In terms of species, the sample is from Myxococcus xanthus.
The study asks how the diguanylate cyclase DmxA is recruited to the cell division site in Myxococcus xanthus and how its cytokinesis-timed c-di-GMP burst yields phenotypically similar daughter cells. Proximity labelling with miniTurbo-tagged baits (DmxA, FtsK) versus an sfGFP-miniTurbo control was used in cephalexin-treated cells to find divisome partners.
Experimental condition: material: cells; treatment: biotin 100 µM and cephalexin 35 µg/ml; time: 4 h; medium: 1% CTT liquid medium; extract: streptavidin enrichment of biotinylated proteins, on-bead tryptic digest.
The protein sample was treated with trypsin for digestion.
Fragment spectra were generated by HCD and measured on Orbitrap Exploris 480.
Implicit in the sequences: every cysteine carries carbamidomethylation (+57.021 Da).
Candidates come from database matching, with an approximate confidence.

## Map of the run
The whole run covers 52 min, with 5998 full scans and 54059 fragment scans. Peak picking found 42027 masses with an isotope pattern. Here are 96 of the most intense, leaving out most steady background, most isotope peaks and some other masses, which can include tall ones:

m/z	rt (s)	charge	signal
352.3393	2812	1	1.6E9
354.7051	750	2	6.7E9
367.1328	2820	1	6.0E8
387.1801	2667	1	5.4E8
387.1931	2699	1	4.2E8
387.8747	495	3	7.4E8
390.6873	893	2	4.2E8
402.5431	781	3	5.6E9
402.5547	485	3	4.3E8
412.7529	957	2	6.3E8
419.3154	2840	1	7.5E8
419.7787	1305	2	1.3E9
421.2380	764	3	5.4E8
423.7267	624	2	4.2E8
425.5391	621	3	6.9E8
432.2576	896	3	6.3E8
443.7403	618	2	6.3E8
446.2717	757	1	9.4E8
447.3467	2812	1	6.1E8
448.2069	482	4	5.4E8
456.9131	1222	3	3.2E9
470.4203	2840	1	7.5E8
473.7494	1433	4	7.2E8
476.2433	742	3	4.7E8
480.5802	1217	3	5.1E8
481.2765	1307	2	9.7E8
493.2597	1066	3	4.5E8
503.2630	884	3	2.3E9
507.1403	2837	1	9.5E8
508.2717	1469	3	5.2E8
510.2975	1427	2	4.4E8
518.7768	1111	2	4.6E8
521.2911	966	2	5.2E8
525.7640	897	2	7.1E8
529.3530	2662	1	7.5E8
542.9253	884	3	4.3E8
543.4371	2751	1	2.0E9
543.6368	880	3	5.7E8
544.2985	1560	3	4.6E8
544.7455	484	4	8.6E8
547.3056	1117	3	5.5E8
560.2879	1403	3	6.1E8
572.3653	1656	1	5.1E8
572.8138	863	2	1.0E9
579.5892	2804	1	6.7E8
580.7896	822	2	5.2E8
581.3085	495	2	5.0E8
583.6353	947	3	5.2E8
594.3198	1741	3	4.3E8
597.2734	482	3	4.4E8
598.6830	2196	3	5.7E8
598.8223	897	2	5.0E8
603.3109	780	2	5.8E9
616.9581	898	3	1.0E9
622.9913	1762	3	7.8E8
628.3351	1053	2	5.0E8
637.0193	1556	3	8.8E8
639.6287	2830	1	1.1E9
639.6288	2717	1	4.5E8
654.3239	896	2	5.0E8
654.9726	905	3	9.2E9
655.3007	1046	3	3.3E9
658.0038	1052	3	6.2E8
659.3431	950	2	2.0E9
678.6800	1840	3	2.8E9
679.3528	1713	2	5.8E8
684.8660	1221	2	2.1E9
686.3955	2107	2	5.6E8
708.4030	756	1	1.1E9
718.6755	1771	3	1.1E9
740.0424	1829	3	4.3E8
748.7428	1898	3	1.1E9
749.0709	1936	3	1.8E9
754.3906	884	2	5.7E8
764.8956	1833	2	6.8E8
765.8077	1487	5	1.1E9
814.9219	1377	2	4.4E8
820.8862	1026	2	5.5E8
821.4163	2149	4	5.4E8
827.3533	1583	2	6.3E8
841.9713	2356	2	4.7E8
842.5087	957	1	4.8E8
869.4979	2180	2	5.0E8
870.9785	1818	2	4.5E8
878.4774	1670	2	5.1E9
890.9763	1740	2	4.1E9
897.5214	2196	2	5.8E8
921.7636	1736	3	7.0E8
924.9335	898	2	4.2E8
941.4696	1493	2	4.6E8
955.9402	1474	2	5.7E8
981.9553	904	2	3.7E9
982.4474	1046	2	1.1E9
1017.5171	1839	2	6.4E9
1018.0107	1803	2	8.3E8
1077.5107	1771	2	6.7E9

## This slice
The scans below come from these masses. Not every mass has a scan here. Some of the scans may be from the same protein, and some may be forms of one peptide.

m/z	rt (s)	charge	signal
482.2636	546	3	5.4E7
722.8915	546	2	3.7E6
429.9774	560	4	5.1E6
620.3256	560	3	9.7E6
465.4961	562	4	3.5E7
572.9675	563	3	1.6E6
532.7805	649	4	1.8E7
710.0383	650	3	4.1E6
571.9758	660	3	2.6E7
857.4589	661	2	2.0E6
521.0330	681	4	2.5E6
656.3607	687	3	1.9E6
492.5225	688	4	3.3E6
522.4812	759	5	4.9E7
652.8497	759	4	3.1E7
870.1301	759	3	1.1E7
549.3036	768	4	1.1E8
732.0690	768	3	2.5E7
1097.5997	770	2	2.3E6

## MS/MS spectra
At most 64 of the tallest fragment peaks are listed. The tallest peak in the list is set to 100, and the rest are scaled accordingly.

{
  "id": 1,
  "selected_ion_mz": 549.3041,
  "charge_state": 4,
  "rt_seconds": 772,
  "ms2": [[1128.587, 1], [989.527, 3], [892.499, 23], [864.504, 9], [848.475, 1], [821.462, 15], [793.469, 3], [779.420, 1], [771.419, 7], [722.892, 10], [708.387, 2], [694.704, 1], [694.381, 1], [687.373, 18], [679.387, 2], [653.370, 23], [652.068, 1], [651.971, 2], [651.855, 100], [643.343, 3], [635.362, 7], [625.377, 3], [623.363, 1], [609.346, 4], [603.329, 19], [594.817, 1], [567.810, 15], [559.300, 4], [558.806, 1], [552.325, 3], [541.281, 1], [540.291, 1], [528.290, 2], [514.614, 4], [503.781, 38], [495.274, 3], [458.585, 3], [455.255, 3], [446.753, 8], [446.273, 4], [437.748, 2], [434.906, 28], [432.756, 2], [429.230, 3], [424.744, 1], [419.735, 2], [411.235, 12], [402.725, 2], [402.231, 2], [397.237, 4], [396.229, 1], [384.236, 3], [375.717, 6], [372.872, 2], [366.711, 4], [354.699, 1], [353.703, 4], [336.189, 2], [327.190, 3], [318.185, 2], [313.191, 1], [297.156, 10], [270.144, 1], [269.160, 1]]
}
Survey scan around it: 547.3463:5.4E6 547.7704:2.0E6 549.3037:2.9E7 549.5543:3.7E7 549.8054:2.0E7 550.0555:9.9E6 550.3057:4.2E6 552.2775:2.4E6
Fragment ions: y5 (528.290), y8^2 +GPR (419.735), y9^2 +A (455.255), y10^2 +P (503.781), y10^3 (336.189), y11^2 +Q (567.810), y12^2 +A (603.329), y13^2 +P (651.855), y13^3 (434.906), y14^2 +A (687.373), y14^3 (458.585), y15^2 +A (722.892), y16^2 +P (771.419), y16^3 (514.614), y21^3 (694.381), b3 +LNR (384.236), b5 +PA (552.325), b6 +T (653.370), b6^2 (327.190), b7^2 +P (375.717), b8 +A (821.462), b8^2 (411.235), b9 +A (892.499), b9^2 (446.753), y10-NH3 (989.527), y11-NH3^2 (559.300), b6-H2O (635.362), b6-H2O^2 (318.185), b7-H2O^2 (366.711), b8-H2O^2 (402.231), b8-NH3^2 (402.725), b9-H2O^2 (437.748), a6 (625.377), a8 (793.469), a9 (864.504), PAT internal (270.144), PAQ internal (297.156)
Match: LNRPATPAAPAQPAGPRPNAAR
How sure: 99%
From: Dihydrolipoyllysine-residue succinyltransferase component of 2-oxoglutarate dehydrogenase complex (sucB, Q1CZK2)

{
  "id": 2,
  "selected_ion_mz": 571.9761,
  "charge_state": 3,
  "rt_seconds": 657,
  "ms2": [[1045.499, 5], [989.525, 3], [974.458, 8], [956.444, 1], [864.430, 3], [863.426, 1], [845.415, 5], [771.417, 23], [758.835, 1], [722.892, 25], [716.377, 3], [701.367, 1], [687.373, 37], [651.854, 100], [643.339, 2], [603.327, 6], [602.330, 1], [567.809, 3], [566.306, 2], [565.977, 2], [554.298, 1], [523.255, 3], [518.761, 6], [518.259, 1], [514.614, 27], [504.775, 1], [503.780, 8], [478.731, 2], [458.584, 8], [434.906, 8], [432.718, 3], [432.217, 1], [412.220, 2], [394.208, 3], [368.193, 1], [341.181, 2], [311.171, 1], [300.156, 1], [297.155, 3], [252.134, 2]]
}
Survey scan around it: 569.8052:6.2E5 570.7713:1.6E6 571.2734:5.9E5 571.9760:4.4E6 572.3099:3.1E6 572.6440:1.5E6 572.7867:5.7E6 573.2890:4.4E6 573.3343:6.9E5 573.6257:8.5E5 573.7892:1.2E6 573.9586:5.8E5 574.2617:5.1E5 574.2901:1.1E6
Against scan 1, this peptide measures about 480.28 Da lighter. Recurring here: scan 1's y10^2, y11^2, y12^2, y13^2, y14^2, y15^2, y16^2 and y16^3. Moved by the same mass: scan 1's b8 to 341.181 (b4 here), b9 to 412.220 (b5 here).
Fragment ions: y10^2 (503.780), y11^2 +Q (567.809), y12^2 +A (603.327), y13^2 +P (651.854), y14^2 +A (687.373), y15^2 +A (722.892), y16^2 +P (771.417), y16^3 (514.614), b4 (341.181), b5 +A (412.220), y10-NH3 (989.525), y13-NH3^2 (643.339), b3-H2O (252.134), b5-H2O (394.208), precursor-H2O^3 (565.977), precursor-NH3^3 (566.306), PAQ internal (297.155), AAPA internal (311.171), APAQ internal (368.193)
Match: ATPAAPAQPAGPRPNAAR
How sure: 90%
From: Dihydrolipoyllysine-residue succinyltransferase component of 2-oxoglutarate dehydrogenase complex (sucB, Q1CZK2)

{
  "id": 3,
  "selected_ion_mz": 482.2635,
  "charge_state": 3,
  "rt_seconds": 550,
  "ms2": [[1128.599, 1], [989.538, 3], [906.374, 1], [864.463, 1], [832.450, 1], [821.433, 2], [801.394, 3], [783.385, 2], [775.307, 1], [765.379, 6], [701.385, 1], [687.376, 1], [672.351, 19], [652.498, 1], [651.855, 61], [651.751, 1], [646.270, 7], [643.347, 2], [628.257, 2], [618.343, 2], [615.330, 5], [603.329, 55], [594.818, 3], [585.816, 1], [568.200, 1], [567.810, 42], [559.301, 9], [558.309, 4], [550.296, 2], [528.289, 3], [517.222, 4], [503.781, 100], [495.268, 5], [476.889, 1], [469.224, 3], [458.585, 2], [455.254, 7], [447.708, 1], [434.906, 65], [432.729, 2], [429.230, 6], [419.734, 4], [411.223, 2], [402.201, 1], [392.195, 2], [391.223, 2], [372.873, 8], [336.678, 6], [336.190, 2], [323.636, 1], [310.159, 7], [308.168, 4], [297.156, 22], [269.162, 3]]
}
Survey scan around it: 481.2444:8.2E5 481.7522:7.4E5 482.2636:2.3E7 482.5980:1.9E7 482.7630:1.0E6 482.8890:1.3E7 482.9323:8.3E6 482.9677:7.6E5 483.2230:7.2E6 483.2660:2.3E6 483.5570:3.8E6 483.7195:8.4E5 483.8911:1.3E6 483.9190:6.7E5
Against scan 2, this peptide measures about 269.14 Da lighter. The peaks in common include that scan's y10^2, y11^2, y12^2, y13^2 and y14^2.
Fragment ions: y5 (528.289), y7^2 +PR (391.223), y8^2 +G (419.734), y9^2 +A (455.254), y10^2 +P (503.781), y11^2 +Q (567.810), y12^2 +A (603.329), y13^2 +P (651.855), y13^3 (434.906), y14^2 +A (687.376), y14^3 (458.585), b12 (1128.599), y8-NH3 (821.433), y8-NH3^2 (411.223), y10-NH3^2 (495.268), y11-NH3^2 (559.301), y12-NH3^2 (594.818), y13-NH3^2 (643.347), PAQ internal (297.156)
Match: AAPAQPAGPRPNAAR
How sure: 99%
From: Dihydrolipoyllysine-residue succinyltransferase component of 2-oxoglutarate dehydrogenase complex (sucB, Q1CZK2)

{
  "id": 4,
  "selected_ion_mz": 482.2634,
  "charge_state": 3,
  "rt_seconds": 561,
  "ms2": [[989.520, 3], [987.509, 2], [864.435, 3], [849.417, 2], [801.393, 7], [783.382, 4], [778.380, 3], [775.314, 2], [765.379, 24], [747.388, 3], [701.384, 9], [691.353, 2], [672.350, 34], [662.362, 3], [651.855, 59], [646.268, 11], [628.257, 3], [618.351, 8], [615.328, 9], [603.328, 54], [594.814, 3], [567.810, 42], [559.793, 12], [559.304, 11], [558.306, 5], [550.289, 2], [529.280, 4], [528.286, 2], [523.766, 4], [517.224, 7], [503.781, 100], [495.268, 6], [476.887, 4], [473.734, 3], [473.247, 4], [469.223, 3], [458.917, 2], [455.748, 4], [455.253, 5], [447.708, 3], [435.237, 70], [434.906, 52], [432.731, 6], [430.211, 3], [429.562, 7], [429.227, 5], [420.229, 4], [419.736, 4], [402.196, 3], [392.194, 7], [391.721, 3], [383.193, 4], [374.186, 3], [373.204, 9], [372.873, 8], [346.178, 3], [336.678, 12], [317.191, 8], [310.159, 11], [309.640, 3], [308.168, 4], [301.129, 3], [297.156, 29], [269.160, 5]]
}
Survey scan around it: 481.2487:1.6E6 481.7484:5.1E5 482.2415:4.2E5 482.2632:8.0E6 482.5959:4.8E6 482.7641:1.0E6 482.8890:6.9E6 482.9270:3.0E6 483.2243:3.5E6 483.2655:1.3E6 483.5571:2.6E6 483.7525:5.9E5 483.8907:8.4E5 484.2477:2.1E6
Same precursor as scan 3 and at about the same time. The peaks in common include scan 3's y5, y8^2, y9^2, y10^2, y11^2, y12^2, y13^2 and y13^3.
Fragment ions: y3 +AAR (317.191), y5 +PN (528.286), y8^2 +GPR (419.736), y9^2 +A (455.253), y10^2 +P (503.781), y11^2 +Q (567.810), y12^2 +A (603.328), y13^2 +P (651.855), y13^3 (434.906), y10-NH3 (989.520), y10-NH3^2 (495.268), y12-NH3^2 (594.814), PAQ internal (297.156), y13^3 M+1 (435.237)
Match: AAPAQPAGPRPNAAR
How sure: 99%
From: Dihydrolipoyllysine-residue succinyltransferase component of 2-oxoglutarate dehydrogenase complex (sucB, Q1CZK2)

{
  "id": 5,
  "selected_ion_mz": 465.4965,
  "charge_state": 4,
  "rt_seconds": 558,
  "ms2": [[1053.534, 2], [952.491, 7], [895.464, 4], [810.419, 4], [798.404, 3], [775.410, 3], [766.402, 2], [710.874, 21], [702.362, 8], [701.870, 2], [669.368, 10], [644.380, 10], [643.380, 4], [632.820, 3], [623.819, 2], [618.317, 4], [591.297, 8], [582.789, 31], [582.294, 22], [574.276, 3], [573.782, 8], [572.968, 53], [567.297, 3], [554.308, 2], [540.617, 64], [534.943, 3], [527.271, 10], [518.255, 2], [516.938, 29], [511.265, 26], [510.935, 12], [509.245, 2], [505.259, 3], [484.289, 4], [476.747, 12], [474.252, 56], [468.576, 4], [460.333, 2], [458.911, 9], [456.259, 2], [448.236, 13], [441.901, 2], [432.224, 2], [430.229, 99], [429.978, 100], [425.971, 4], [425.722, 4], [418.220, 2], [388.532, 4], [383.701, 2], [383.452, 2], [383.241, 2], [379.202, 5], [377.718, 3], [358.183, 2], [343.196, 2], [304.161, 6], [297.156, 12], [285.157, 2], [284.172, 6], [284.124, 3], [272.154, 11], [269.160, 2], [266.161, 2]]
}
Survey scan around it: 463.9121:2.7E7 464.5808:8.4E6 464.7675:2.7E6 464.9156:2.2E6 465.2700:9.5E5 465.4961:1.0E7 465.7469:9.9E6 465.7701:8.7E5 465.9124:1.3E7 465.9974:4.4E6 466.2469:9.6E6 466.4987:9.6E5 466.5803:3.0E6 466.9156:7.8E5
Fragment ions: y2 +ER (304.161), y11^3 (418.220), y12^3 +A (441.901), y13^2 +P (710.874), y13^3 (474.252), y14^3 +Q (516.938), y15^2 +A (810.419), y15^3 (540.617), y16^3 +P (572.968), y16^4 (429.978), y11-NH3^2 (618.317), y13-H2O^2 (701.870), y13-NH3^2 (702.362), PAQ internal (297.156), y16^4 M+1 (430.229)
Match: AAPAQPAGPRPNAAREER
How sure: 45%
From: Dihydrolipoyllysine-residue succinyltransferase component of 2-oxoglutarate dehydrogenase complex (sucB, Q1CZK2), if the peptide is right

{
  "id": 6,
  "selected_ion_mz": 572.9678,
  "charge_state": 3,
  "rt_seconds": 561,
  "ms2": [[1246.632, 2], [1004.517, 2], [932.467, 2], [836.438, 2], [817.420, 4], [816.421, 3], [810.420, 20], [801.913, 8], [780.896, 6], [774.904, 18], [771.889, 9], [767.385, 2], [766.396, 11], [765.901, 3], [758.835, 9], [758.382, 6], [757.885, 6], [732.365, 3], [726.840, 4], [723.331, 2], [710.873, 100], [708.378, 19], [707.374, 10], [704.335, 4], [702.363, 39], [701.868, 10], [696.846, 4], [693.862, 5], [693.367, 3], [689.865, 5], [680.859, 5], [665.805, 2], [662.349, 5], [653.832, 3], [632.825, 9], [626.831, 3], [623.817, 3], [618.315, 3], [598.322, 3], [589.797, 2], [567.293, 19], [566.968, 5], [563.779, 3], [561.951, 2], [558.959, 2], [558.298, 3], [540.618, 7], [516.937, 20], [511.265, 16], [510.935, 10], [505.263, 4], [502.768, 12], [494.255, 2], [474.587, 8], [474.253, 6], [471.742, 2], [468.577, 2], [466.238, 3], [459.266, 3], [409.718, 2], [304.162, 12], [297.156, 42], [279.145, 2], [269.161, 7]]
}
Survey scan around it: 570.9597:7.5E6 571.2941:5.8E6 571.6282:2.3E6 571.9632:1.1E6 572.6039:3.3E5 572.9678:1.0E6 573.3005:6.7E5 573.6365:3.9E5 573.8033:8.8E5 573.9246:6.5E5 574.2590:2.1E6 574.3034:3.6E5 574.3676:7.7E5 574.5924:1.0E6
Fragment ions: y2 +ER (304.162), y8^2 (471.742), y10^2 +PR (598.322), y11^2 +G (626.831), y12^2 +A (662.349), y13^2 +P (710.873), y13^3 (474.253), y14^2 +Q (774.904), y14^3 (516.937), y15^2 +A (810.420), y15^3 (540.618), b3 +PAQ (297.156), b14^2 (707.374), b15^2 +E (771.889), y11-NH3^2 (618.315), y12-NH3^2 (653.832), y13-H2O^2 (701.868), y13-NH3^2 (702.363), y14-H2O^2 (765.901), y14-NH3^2 (766.396), y15-NH3^2 (801.913), b3-H2O (279.145), a3 (269.161), precursor-H2O^3 (566.968), precursor-NH3^3 (567.293), y13^3 M+1 (474.587)
Match: PAQPAGPRPNAAREER
How sure: 99%
From: Dihydrolipoyllysine-residue succinyltransferase component of 2-oxoglutarate dehydrogenase complex (sucB, Q1CZK2)

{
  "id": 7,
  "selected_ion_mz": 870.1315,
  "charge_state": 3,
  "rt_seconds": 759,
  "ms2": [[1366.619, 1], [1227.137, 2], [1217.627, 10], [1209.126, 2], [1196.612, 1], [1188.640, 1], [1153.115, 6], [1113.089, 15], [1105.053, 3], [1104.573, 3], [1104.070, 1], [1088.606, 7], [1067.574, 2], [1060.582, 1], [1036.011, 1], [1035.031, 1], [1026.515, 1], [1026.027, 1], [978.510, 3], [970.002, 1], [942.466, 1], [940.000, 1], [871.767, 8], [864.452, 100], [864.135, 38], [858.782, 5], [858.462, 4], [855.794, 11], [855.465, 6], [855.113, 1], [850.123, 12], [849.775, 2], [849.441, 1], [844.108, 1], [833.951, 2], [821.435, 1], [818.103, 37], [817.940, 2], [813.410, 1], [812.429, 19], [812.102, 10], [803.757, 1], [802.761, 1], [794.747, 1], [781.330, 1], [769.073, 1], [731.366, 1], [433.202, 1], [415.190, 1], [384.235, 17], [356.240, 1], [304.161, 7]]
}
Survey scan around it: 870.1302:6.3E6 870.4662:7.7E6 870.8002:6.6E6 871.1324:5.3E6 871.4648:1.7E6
Relative to scan 1, this peptide measures about 414.19 Da heavier. Shared peaks include that scan's b3. Moved by the same mass, divided by the ion's charge: that scan's y5 to 942.466 (y8 here), y16^2 to 978.510 (y19^2 here).
Fragment ions: y2 +ER (304.161), y3 +E (433.202), y6 +AAR (731.366), y8 +PN (942.466), y19^2 (978.510), y22^2 +PAT (1113.089), b3 +LNR (384.235), b11 (1060.582), b12 +Q (1188.640), b17^2 (833.951), b22^2 (1088.606), b23^2 +E (1153.115), b24^2 +E (1217.627), y3-H2O (415.190), y19-NH3^2 (970.002), y22-H2O^2 (1104.070), y22-NH3^2 (1104.573), b24-NH3^2 (1209.126), a3 (356.240), precursor-H2O^3 (864.135), precursor-NH3^3 (864.452)
Match: LNRPATPAAPAQPAGPRPNAAREER
How sure: 90%
From: Dihydrolipoyllysine-residue succinyltransferase component of 2-oxoglutarate dehydrogenase complex (sucB, Q1CZK2)

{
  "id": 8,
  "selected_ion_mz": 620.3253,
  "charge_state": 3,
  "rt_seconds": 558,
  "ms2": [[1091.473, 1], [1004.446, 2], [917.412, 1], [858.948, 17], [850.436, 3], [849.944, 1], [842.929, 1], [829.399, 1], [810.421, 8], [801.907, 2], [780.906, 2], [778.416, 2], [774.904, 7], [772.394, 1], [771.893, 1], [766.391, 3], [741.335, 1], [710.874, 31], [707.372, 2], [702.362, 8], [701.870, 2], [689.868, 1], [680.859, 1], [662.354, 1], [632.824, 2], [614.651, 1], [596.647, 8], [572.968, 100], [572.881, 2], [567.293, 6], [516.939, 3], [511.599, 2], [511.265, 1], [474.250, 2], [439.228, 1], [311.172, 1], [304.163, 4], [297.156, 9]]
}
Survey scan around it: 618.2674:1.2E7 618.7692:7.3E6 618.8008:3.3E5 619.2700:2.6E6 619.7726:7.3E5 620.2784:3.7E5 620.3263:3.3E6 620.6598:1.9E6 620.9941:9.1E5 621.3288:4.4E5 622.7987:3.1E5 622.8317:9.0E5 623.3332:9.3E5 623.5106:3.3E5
Relative to scan 6, the neutral mass is about 142.07 Da heavier. The peaks in common include that scan's y2, y12^2, y13^2, y14^2 and y15^2. Shifted by that mass, divided by the ion's charge: that scan's b3 to 439.228 (b5 here), b14^2 to 778.416 (b16^2 here), b15^2 to 842.929 (b17^2 here).
Fragment ions: y2 +ER (304.163), y12^2 (662.354), y13^2 +P (710.874), y14^2 +Q (774.904), y15^2 +A (810.421), y16^2 +P (858.948), y16^3 (572.968), y17^3 +A (596.647), b4 (311.172), b5 +Q (439.228), b16^2 (778.416), b17^2 +E (842.929), y13-H2O^2 (701.870), y13-NH3^2 (702.362), y14-NH3^2 (766.391), y15-NH3^2 (801.907), y16-H2O^2 (849.944), y16-NH3^2 (850.436), precursor-NH3^3 (614.651), PAQ internal (297.156)
Match: AAPAQPAGPRPNAAREER
How sure: 90%
From: Dihydrolipoyllysine-residue succinyltransferase component of 2-oxoglutarate dehydrogenase complex (sucB, Q1CZK2)

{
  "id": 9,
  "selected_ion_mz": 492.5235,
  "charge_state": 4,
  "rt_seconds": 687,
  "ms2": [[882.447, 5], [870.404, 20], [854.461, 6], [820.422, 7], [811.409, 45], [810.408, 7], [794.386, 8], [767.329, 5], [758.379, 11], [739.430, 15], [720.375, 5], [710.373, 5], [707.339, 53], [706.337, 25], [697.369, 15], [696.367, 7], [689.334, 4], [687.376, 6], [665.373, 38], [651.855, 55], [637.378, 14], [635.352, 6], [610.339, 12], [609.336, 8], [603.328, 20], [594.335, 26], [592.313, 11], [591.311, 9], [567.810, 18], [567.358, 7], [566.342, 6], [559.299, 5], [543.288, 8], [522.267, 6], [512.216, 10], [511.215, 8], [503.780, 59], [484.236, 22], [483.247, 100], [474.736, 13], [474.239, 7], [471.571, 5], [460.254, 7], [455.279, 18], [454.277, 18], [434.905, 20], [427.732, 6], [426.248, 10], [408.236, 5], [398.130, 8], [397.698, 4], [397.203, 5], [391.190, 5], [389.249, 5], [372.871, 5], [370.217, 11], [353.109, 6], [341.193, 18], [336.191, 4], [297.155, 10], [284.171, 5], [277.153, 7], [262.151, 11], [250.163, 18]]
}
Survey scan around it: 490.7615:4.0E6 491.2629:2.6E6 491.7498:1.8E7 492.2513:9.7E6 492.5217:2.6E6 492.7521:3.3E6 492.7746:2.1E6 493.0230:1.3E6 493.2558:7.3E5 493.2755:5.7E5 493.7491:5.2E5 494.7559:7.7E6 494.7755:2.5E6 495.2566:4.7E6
Against scan 1, this peptide measures about 227.12 Da lighter. Shared peaks include scan 1's y10^2, y10^3, y11^2, y12^2, y13^2, y13^3 and y14^2. Moved by the same mass, divided by the ion's charge: that scan's b6 to 426.248 (b4 here), b7^2 to 262.151 (b5^2 here), b8 to 594.335 (b6 here), b9 to 665.373 (b7 here).
Fragment ions: y10^2 (503.780), y10^3 (336.191), y11^2 +Q (567.810), y12^2 +A (603.328), y13^2 +P (651.855), y13^3 (434.905), y14^2 +A (687.376), b4 (426.248), b5^2 +P (262.151), b6 +A (594.335), b7 +A (665.373), y11-NH3^2 (559.299), b4-H2O (408.236), a6 (566.342), a7 (637.378), PAQ internal (297.155), PAQPAG internal (522.267)
Match: RPATPAAPAQPAGPRPNAAR
How sure: 90%
From: Dihydrolipoyllysine-residue succinyltransferase component of 2-oxoglutarate dehydrogenase complex (sucB, Q1CZK2)

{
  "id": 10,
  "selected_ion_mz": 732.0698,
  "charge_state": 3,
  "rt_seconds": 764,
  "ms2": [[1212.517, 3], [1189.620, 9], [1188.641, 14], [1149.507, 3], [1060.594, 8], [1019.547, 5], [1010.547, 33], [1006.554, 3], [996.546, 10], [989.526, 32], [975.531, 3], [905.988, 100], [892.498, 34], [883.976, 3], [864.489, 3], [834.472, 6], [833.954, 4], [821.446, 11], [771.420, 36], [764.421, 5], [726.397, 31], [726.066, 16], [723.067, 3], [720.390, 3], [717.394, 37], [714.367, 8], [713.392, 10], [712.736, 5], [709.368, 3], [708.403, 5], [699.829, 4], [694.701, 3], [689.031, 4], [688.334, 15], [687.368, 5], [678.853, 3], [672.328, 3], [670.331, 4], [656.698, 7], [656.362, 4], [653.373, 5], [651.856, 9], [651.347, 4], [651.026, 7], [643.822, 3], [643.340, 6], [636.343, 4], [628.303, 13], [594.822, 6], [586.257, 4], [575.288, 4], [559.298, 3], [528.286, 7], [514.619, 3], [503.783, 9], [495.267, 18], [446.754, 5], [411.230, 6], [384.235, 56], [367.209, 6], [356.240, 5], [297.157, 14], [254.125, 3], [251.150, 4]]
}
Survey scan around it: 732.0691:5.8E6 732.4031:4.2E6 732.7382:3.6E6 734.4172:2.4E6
The same neutral mass as scan 1, at another charge and at about the same time. The peaks in common include scan 1's b8^2, b9, b9^2, y5, y10^2, y13^2, y14^2 and y16^2.
Fragment ions: y5 (528.286), y10 (1006.554), y10^2 (503.783), y13^2 +PAQ (651.856), y14^2 +A (687.368), y16^2 +PA (771.420), y19^2 +PAT (905.988), y20^3 +R (656.362), b3 +LNR (384.235), b6 +PAT (653.373), b8^2 +PA (411.230), b9 +A (892.498), b9^2 (446.754), b11 +PA (1060.594), b12 +Q (1188.641), b12^2 (594.822), b17^2 (833.954), b21^2 (1010.547), y7-NH3 (764.421), y8-NH3 (821.446), y10-NH3 (989.526), y10-NH3^2 (495.267), y11-NH3^2 (559.298), y13-NH3^2 (643.340), y14-NH3^2 (678.853), y15-NH3^2 (714.367), y20-NH3^2 (975.531), b3-NH3 (367.209), b6-NH3 (636.343), a3 (356.240), precursor-H2O^3 (726.066), precursor-NH3^3 (726.397), PAQ internal (297.157), y20^3 M+1 (656.698)
Match: LNRPATPAAPAQPAGPRPNAAR
How sure: 90%
From: Dihydrolipoyllysine-residue succinyltransferase component of 2-oxoglutarate dehydrogenase complex (sucB, Q1CZK2)

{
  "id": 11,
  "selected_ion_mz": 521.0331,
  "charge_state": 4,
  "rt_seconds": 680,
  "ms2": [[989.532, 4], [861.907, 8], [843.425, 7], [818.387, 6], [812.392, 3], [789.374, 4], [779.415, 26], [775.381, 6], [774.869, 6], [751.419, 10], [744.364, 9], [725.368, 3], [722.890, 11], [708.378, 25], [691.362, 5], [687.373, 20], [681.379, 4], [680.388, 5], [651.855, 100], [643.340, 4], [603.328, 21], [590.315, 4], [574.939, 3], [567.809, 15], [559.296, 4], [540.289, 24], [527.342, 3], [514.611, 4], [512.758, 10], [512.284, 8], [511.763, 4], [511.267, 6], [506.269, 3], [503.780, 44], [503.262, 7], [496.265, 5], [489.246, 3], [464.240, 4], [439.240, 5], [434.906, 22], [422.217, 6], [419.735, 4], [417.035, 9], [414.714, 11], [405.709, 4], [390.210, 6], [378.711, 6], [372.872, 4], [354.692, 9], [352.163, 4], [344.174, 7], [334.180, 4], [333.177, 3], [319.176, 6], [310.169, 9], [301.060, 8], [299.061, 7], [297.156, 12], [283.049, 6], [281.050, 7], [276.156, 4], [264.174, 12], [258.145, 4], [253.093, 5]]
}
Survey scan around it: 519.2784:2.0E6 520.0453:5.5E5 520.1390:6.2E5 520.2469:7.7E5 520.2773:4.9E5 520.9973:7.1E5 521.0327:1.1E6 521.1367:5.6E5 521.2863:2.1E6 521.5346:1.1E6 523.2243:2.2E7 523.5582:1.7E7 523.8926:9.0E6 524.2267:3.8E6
Against scan 1, this peptide measures about 113.08 Da lighter. Recurring here: that scan's y10^2, y11^2, y12^2, y13^2, y13^3, y14^2, y15^2 and y16^3. Shifted by that mass, divided by the ion's charge: scan 1's b5 to 439.240 (b4 here), b6 to 540.289 (b5 here), b7^2 to 319.176 (b6^2 here), b8 to 708.378 (b7 here), b8^2 to 354.692 (b7^2 here).
Fragment ions: y8^2 (419.735), y10^2 +PA (503.780), y11^2 +Q (567.809), y12^2 +A (603.328), y13^2 +P (651.855), y13^3 (434.906), y14^2 +A (687.373), y15^2 +A (722.890), y16^3 +P (514.611), b4 (439.240), b5 +T (540.289), b6^2 +P (319.176), b7 +A (708.378), b7^2 (354.692), b8 +A (779.415), b8^2 (390.210), y5-NH3 (511.267), y10-NH3 (989.532), y11-NH3^2 (559.296), y13-NH3^2 (643.340), b4-NH3 (422.217), b6-H2O^2 (310.169), a7 (680.388), a8 (751.419), PAQ internal (297.156)
Match: NRPATPAAPAQPAGPRPNAAR
How sure: 90%
From: Dihydrolipoyllysine-residue succinyltransferase component of 2-oxoglutarate dehydrogenase complex (sucB, Q1CZK2)

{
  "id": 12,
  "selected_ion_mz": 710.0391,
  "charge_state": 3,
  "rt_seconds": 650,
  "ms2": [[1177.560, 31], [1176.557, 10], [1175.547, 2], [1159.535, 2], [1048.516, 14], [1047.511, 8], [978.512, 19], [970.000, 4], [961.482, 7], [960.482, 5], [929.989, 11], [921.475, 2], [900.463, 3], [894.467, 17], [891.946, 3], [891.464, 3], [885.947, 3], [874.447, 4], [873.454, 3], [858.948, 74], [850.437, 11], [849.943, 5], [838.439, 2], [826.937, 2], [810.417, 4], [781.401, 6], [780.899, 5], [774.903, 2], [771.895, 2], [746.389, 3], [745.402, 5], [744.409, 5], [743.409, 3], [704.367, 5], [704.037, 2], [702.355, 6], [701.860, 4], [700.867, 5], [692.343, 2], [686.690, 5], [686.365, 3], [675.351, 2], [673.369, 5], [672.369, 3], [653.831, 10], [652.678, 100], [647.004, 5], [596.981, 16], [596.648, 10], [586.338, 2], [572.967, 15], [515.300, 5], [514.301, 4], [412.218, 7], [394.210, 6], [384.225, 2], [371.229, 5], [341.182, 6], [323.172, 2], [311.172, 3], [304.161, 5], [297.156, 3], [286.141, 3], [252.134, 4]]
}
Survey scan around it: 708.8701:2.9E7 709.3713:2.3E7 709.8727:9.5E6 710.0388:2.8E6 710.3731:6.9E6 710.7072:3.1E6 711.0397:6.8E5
Relative to scan 8, the neutral mass is about 269.14 Da heavier. Recurring here: that scan's y2, y14^2, y15^2 and y16^2.
Fragment ions: y2 +ER (304.161), y14^2 (774.903), y15^2 +A (810.417), y16^2 +P (858.948), y17^2 +A (894.467), y18^2 +A (929.989), y19^2 +P (978.512), y19^3 (652.678), b4 (341.182), b5 +A (412.218), y12-NH3^2 (653.831), y13-NH3^2 (702.355), y16-H2O^2 (849.943), y16-NH3^2 (850.437), y17-NH3^2 (885.947), y18-NH3^2 (921.475), y19-NH3^2 (970.000), b3-H2O (252.134), b4-H2O (323.172), b5-H2O (394.210), a5 (384.225), precursor-H2O^3 (704.037), precursor-NH3^3 (704.367), PAQ internal (297.156), AAPA internal (311.172)
Match: ATPAAPAQPAGPRPNAAREER
How sure: 90%
From: Dihydrolipoyllysine-residue succinyltransferase component of 2-oxoglutarate dehydrogenase complex (sucB, Q1CZK2)

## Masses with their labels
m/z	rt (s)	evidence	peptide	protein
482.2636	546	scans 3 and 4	AAPAQPAGPRPNAAR	sucB
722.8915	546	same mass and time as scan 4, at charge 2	AAPAQPAGPRPNAAR	sucB
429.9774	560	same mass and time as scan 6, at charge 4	PAQPAGPRPNAAREER	sucB
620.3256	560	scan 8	AAPAQPAGPRPNAAREER	sucB
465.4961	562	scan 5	AAPAQPAGPRPNAAREER (only a guess)	sucB, if the peptide is right
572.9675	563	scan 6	PAQPAGPRPNAAREER	sucB
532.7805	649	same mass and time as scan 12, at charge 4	ATPAAPAQPAGPRPNAAREER	sucB
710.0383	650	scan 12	ATPAAPAQPAGPRPNAAREER	sucB
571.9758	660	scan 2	ATPAAPAQPAGPRPNAAR	sucB
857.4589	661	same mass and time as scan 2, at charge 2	ATPAAPAQPAGPRPNAAR	sucB
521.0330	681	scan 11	NRPATPAAPAQPAGPRPNAAR	sucB
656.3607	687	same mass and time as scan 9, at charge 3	RPATPAAPAQPAGPRPNAAR	sucB
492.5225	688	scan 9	RPATPAAPAQPAGPRPNAAR	sucB
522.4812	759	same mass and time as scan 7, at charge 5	LNRPATPAAPAQPAGPRPNAAREER	sucB
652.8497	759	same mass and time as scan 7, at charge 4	LNRPATPAAPAQPAGPRPNAAREER	sucB
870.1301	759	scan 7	LNRPATPAAPAQPAGPRPNAAREER	sucB
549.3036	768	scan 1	LNRPATPAAPAQPAGPRPNAAR	sucB
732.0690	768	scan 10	LNRPATPAAPAQPAGPRPNAAR	sucB
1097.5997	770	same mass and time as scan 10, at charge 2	LNRPATPAAPAQPAGPRPNAAR	sucB

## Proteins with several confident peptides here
- Scans 1, 2, 3, 4, 6, 7, 8, 9, 10, 11 and 12: 9 peptides of Dihydrolipoyllysine-residue succinyltransferase component of 2-oxoglutarate dehydrogenase complex (sucB, Q1CZK2). These scans cover residues 147-171 of its 398 residues. Scan 5 may belong here too.